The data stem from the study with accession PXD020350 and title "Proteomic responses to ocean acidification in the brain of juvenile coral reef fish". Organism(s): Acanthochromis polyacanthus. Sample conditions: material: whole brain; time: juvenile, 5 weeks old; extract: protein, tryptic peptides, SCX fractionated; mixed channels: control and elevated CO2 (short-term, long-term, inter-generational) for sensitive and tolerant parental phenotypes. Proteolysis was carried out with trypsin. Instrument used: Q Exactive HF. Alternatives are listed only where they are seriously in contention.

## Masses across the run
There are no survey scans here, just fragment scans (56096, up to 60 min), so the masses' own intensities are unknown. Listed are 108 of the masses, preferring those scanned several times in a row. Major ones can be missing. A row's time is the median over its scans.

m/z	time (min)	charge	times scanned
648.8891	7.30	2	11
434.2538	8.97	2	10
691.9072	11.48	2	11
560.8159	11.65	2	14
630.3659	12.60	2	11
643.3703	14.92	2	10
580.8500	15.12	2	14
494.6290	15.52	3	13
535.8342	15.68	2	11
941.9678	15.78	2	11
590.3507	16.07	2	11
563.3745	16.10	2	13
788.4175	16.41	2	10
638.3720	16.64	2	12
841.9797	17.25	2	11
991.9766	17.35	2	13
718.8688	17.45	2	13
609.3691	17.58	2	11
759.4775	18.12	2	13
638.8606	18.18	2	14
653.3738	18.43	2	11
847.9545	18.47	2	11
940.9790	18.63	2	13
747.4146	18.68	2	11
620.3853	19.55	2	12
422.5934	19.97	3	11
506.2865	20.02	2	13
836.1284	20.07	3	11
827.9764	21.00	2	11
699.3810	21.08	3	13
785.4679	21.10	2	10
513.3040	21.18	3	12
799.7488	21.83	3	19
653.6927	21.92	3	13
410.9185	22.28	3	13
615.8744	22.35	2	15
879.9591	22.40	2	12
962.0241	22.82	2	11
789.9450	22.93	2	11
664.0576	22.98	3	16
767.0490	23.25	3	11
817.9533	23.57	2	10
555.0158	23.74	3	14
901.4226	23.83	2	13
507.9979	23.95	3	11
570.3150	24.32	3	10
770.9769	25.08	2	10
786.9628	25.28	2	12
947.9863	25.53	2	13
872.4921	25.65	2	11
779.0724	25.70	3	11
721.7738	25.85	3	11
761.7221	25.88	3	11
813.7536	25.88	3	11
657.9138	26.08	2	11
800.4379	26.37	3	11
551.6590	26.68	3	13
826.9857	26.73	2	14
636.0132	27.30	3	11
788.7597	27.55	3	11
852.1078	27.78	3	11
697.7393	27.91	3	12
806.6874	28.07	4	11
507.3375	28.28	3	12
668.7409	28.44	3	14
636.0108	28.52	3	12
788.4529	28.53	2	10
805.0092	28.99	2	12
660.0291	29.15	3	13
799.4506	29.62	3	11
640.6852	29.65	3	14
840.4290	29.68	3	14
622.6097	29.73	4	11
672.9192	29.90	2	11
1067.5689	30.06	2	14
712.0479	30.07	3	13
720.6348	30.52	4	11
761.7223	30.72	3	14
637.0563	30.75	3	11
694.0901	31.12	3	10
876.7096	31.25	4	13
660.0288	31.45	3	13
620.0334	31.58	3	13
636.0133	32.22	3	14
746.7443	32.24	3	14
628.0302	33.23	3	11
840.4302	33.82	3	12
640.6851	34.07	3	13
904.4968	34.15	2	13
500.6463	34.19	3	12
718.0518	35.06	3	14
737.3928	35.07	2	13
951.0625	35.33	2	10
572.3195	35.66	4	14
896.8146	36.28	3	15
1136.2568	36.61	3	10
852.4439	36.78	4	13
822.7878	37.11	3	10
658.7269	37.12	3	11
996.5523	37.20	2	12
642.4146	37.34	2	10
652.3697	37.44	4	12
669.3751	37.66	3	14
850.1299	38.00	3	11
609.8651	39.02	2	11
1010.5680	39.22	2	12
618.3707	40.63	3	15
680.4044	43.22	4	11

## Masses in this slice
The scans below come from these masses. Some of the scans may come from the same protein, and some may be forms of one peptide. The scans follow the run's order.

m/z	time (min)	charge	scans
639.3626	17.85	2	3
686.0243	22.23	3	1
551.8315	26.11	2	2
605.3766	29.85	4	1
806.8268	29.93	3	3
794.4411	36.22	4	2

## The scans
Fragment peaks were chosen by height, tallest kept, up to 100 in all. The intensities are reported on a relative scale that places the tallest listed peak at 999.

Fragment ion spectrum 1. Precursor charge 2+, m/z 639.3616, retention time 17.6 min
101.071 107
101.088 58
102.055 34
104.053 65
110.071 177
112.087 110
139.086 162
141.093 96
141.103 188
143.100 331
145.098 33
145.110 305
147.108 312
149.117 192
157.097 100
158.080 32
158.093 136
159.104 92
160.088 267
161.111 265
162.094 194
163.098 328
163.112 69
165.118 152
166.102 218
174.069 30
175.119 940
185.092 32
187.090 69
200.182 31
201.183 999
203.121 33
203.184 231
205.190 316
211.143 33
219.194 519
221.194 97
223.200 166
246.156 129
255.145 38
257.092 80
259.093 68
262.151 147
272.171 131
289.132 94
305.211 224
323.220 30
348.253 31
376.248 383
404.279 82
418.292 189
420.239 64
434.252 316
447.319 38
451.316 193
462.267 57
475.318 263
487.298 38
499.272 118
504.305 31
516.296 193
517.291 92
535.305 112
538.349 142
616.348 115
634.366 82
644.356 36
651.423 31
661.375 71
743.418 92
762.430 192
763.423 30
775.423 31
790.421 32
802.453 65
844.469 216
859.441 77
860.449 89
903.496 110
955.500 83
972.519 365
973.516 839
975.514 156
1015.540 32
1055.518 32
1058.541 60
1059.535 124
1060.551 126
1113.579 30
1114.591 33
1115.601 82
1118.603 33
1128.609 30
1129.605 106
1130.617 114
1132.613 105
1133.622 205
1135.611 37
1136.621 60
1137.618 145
Rank 1: [iTRAQ8plex]-ETVQPLMR
P(correct): 99%
What each peak is:
* 101.071 = imm(Q)
* 102.055 = imm(E)
* 104.053 = imm(M)
* 112.087 = imm(R-NH3)
* 158.093 = y1-NH3
* 175.119 = y1
* 289.132 = y2-NH3
* 305.211 = intact tag
* 434.252 = b1
* 499.272 = y4-NH3
* 516.296 = y4
* 517.291 = b2-H2O
* 535.305 = b2
* 634.366 = b3
* 644.356 = y5
* 743.418 = y6
* 762.430 = b4
* 844.469 = y7

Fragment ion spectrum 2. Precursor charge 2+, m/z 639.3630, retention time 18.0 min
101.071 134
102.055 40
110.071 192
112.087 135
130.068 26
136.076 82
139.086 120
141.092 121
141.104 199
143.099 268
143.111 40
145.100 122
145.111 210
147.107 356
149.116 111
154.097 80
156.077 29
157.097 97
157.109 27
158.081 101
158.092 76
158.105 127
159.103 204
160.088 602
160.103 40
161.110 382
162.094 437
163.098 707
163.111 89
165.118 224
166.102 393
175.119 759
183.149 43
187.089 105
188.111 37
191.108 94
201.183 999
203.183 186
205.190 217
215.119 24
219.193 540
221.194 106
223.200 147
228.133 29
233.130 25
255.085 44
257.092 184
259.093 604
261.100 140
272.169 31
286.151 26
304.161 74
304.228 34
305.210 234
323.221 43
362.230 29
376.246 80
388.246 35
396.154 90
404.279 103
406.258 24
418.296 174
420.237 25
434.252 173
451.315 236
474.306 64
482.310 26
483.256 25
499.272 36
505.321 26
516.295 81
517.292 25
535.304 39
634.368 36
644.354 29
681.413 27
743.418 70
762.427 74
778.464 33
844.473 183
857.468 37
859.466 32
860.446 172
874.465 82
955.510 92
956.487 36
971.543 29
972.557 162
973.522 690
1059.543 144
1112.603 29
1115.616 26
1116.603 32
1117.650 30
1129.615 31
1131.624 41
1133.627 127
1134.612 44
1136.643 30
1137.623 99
Same precursor as scan 1 and at about the same time. Shared peaks include scan 1's b2, b3, b4, y1, y4, y5, y6 and y7.
Rank 1: [iTRAQ8plex]-ETVQPLMR
P(correct): 90%
What each peak is:
* 101.071 = imm(Q)
* 102.055 = imm(E)
* 112.087 = imm(R-NH3)
* 157.109 = y1-H2O
* 158.092 = y1-NH3
* 175.119 = y1
* 305.210 = intact tag
* 406.258 = a1
* 434.252 = b1
* 499.272 = y4-NH3
* 516.295 = y4
* 517.292 = b2-H2O
* 535.304 = b2
* 634.368 = b3
* 644.354 = y5
* 743.418 = y6
* 762.427 = b4
* 844.473 = y7
* 859.466 = b5
* 972.557 = b6

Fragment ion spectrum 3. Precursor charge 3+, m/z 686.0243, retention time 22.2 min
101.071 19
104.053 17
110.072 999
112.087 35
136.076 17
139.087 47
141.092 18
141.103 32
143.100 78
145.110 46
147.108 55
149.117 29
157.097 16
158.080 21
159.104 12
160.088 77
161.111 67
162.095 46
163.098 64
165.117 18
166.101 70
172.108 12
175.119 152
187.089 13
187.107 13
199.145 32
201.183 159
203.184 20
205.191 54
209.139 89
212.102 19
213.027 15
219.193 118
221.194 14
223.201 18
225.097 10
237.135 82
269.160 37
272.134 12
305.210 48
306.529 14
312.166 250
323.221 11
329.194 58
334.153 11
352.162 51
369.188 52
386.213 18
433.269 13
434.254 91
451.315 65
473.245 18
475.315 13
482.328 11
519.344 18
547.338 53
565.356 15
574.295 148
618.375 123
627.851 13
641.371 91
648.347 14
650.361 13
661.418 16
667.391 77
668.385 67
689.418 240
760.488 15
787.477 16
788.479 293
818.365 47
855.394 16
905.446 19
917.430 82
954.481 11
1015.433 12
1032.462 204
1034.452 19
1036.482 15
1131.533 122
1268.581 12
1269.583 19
Rank 1: [iTRAQ8plex]-ELAAVHVDVEDTSPNR
P(correct): 99%
What each peak is:
* 110.072 = imm(H)
* 112.087 = imm(R-NH3)
* 175.119 = y1
* 209.139 = internal-VH-CO
* 212.102 = internal-PN
* 237.135 = internal-VH
* 272.134 = y2-NH3
* 305.210 = intact tag
* 352.162 = internal-HVD
* 369.188 = y3-NH3
* 386.213 = y3
* 434.254 = b1
* 473.245 = y4
* 519.344 = a2
* 547.338 = b2
* 574.295 = y5
* 618.375 = b3
* 661.418 = a4
* 689.418 = b4
* 760.488 = a5
* 788.479 = b5
* 818.365 = y7
* 917.430 = y8
* 1015.433 = y9-NH3
* 1032.462 = y9
* 1131.533 = y10
* 1268.581 = y11

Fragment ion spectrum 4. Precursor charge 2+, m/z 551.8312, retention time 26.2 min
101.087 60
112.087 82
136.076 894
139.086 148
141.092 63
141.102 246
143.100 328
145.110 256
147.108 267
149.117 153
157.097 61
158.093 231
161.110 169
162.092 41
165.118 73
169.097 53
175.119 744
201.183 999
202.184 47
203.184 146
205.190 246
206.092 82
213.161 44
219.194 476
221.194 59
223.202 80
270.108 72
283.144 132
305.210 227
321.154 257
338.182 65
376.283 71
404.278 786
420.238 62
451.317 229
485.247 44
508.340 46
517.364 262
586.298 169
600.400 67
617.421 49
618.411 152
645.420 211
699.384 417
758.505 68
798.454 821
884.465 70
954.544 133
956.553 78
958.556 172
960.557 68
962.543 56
Rank 1: not identified

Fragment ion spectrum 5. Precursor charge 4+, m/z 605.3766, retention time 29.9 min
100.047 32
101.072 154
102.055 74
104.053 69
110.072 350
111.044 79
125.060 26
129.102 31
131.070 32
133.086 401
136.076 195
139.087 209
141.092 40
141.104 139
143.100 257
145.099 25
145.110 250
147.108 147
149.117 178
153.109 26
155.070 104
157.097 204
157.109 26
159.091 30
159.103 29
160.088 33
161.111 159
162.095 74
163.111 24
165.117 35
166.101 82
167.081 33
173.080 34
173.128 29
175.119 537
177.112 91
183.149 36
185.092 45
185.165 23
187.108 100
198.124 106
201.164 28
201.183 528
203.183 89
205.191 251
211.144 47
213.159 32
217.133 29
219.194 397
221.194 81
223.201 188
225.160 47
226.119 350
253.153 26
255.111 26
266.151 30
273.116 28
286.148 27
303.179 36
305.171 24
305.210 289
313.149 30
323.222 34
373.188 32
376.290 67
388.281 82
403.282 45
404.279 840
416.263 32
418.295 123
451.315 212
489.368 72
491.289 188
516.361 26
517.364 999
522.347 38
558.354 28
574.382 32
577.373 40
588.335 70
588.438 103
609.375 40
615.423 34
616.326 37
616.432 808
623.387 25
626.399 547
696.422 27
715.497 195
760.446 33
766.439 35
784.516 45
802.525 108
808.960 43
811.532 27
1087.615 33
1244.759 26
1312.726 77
Rank 1: [iTRAQ8plex]-VLVVSPQFEGK[iTRAQ8plex]PLLQR
P(correct): 90%
What each peak is:
* 101.072 = imm(Q)
* 102.055 = imm(E)
* 157.109 = y1-H2O
* 175.119 = y1
* 286.148 = y2-NH3
* 303.179 = y2
* 305.210 = intact tag
* 313.149 = internal-SPQ
* 373.188 = internal-PQF
* 376.290 = a1
* 404.279 = b1
* 416.263 = y3
* 489.368 = a2
* 517.364 = b2
* 558.354 = y7++
* 588.438 = a3
* 609.375 = y5-NH3
* 616.432 = b3
* 626.399 = y5
* 696.422 = y9++
* 715.497 = b4
* 760.446 = y10++
* 766.439 = internal-FEGK[iTRAQ8plex]
* 784.516 = b5-H2O
* 802.525 = b5
* 808.960 = y11++
* 1244.759 = y8

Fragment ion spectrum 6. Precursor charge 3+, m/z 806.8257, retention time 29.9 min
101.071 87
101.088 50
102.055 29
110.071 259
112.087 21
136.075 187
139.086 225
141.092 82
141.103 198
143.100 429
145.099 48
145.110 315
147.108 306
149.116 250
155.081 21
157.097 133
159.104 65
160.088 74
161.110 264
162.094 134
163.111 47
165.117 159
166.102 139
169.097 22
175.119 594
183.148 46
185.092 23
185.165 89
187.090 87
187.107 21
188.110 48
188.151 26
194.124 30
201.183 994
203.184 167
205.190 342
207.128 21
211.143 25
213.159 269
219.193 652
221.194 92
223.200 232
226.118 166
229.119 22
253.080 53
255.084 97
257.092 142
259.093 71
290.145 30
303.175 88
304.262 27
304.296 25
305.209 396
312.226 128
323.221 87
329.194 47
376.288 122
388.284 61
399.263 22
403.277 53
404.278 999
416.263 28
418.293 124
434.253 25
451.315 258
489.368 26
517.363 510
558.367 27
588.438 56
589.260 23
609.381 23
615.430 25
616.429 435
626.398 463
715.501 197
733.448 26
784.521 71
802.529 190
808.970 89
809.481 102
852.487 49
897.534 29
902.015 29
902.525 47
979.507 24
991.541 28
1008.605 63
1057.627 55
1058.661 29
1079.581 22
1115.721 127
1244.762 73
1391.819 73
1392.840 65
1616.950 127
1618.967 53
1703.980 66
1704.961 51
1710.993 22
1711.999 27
The same neutral mass as scan 5, in a different charge state and at about the same time. The peaks in common include that scan's b5, y1, y2, y3, y5, y7++, y8 and y11++.
Rank 1: [iTRAQ8plex]-VLVVSPQFEGK[iTRAQ8plex]PLLQR
P(correct): 99%
What each peak is:
* 101.071 = imm(Q)
* 102.055 = imm(E)
* 112.087 = imm(R-NH3)
* 175.119 = y1
* 303.175 = y2
* 312.226 = internal-LVV
* 376.288 = a1
* 404.278 = b1
* 416.263 = y3
* 489.368 = a2
* 517.363 = b2
* 558.367 = y7++
* 588.438 = a3
* 609.381 = y5-NH3
* 616.429 = b3
* 626.398 = y5
* 715.501 = b4
* 784.521 = b5-H2O
* 802.529 = b5
* 808.970 = y11++
* 852.487 = y12++
* 902.015 = y13++
* 1058.661 = b14++
* 1115.721 = y7
* 1244.762 = y8
* 1391.819 = y9
* 1616.950 = y11
* 1703.980 = y12

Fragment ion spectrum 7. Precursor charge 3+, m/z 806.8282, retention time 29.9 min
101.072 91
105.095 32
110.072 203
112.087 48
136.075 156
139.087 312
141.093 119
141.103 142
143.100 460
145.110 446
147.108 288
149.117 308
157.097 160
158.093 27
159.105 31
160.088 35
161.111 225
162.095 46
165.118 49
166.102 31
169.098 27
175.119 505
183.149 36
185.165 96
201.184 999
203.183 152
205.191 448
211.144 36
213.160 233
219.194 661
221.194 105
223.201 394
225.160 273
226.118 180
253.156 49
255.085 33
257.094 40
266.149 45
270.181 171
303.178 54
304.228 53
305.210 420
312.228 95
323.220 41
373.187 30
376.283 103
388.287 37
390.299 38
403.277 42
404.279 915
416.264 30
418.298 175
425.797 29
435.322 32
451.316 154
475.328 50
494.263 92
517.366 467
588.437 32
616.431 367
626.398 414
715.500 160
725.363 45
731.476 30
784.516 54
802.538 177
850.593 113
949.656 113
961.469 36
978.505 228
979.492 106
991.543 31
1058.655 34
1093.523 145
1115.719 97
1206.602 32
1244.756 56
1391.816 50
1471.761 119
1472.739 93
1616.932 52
The same precursor as scan 6 and at about the same time. Recurring here: scan 6's y1, y2, y3, y5, y7, y8, y9 and y11.
Rank 1: [iTRAQ8plex]-VLVVSPQFEGK[iTRAQ8plex]PLLQR
P(correct): 99%
What each peak is:
* 101.072 = imm(Q)
* 112.087 = imm(R-NH3)
* 158.093 = y1-NH3
* 175.119 = y1
* 303.178 = y2
* 305.210 = intact tag
* 312.228 = internal-LVV
* 373.187 = internal-PQF
* 376.283 = a1
* 404.279 = b1
* 416.264 = y3
* 517.366 = b2
* 588.437 = a3
* 616.431 = b3
* 626.398 = y5
* 715.500 = b4
* 784.516 = b5-H2O
* 802.538 = b5
* 1058.655 = b14++
* 1115.719 = y7
* 1244.756 = y8
* 1391.816 = y9
* 1616.932 = y11

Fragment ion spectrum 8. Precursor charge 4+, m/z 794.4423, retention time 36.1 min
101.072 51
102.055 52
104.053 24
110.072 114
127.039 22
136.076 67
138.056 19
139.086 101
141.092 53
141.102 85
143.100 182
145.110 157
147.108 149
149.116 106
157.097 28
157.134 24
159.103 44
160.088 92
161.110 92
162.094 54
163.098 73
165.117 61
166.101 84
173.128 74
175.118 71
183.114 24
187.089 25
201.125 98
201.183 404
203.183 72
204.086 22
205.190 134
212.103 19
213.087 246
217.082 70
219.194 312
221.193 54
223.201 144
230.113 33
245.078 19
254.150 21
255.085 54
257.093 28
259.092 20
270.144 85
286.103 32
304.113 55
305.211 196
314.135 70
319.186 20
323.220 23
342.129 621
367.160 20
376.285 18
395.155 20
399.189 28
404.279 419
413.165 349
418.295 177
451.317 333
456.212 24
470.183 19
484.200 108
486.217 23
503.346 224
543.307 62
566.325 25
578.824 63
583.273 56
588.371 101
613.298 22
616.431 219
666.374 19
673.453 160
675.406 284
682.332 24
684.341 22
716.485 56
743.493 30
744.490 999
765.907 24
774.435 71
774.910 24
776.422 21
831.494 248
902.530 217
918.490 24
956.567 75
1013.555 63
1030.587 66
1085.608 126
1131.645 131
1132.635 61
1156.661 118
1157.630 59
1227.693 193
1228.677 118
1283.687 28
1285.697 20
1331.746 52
Rank 1: [iTRAQ8plex]-VVLGAPDEAALSSLSESLTQAGVSHK[iTRAQ8plex]
P(correct): 99%
What each peak is:
* 101.072 = imm(Q)
* 102.055 = imm(E)
* 110.072 = imm(H)
* 157.097 = internal-GV
* 212.103 = internal-TQ-H2O
* 213.087 = internal-PD
* 217.082 = internal-SE
* 230.113 = internal-TQ
* 286.103 = internal-SES-H2O
* 304.113 = internal-SES
* 305.211 = intact tag
* 342.129 = internal-PDE
* 376.285 = a1
* 404.279 = b1
* 413.165 = internal-APDE
* 451.317 = y1
* 484.200 = internal-PDEAA
* 503.346 = b2
* 566.325 = y8++
* 588.371 = y2
* 616.431 = b3
* 666.374 = y10++
* 673.453 = b4
* 675.406 = y3
* 744.490 = b5
* 765.907 = y12-NH3++
* 831.494 = y5
* 902.530 = y6
* 956.567 = b7
* 1013.555 = y7-NH3
* 1030.587 = y7
* 1085.608 = b8
* 1131.645 = y8
* 1156.661 = b9
* 1227.693 = b10
* 1331.746 = y10

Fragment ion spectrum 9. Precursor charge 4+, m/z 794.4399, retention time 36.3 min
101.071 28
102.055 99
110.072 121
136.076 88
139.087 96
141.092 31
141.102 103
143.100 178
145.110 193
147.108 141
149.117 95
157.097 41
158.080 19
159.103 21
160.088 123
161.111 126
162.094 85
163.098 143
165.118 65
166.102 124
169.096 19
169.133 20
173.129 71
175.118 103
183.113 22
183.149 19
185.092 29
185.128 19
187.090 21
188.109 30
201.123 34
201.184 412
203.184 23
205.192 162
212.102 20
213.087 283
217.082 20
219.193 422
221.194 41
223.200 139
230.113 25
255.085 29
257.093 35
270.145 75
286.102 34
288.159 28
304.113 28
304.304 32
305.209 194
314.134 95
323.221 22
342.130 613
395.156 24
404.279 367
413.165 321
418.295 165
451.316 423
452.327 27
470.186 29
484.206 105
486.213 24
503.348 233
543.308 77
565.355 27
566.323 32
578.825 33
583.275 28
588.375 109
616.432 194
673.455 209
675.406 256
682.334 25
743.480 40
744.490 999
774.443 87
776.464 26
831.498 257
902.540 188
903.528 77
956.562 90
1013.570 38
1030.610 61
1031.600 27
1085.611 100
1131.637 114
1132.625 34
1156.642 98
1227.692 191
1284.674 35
Same precursor as scan 8 and at about the same time. Shared peaks include scan 8's b10, y1, y2, y3, y5, y6, y8 and y8++.
Rank 1: [iTRAQ8plex]-VVLGAPDEAALSSLSESLTQAGVSHK[iTRAQ8plex]
P(correct): 99%
What each peak is:
* 101.071 = imm(Q)
* 102.055 = imm(E)
* 110.072 = imm(H)
* 286.102 = internal-SES-H2O
* 304.113 = internal-SES
* 305.209 = intact tag
* 342.130 = internal-PDE
* 404.279 = b1
* 413.165 = internal-APDE
* 451.316 = y1
* 484.206 = internal-PDEAA
* 503.348 = b2
* 566.323 = y8++
* 588.375 = y2
* 616.432 = b3
* 673.455 = b4
* 675.406 = y3
* 744.490 = b5
* 831.498 = y5
* 902.540 = y6
* 956.562 = b7
* 1013.570 = y7-NH3
* 1085.611 = b8
* 1131.637 = y8
* 1156.642 = b9
* 1227.692 = b10

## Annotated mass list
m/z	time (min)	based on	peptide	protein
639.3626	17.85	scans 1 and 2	[iTRAQ8plex]-ETVQPLMR	peptidyl-tRNA hydrolase (A0A3Q1GYG6)
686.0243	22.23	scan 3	[iTRAQ8plex]-ELAAVHVDVEDTSPNR	BolA family member 2 (A0A3Q1HA66)
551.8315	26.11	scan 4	not assigned	-
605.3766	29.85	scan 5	[iTRAQ8plex]-VLVVSPQFEGK[iTRAQ8plex]PLLQR	BolA family member 2 (A0A3Q1HA66)
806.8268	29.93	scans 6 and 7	[iTRAQ8plex]-VLVVSPQFEGK[iTRAQ8plex]PLLQR	BolA family member 2 (A0A3Q1HA66)
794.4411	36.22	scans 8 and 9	[iTRAQ8plex]-VVLGAPDEAALSSLSESLTQAGVSHK[iTRAQ8plex]	peptidyl-tRNA hydrolase (A0A3Q1GYG6)

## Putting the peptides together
- Scans 1, 2, 8 and 9: 2 peptides of peptidyl-tRNA hydrolase (A0A3Q1GYG6). These scans cover residues 67-92 and 113-120 of its 126 residues.
- Scans 3, 5, 6 and 7: 2 peptides of BolA family member 2 (A0A3Q1HA66). These scans cover residues 15-30 and 37-52 of its 66 residues.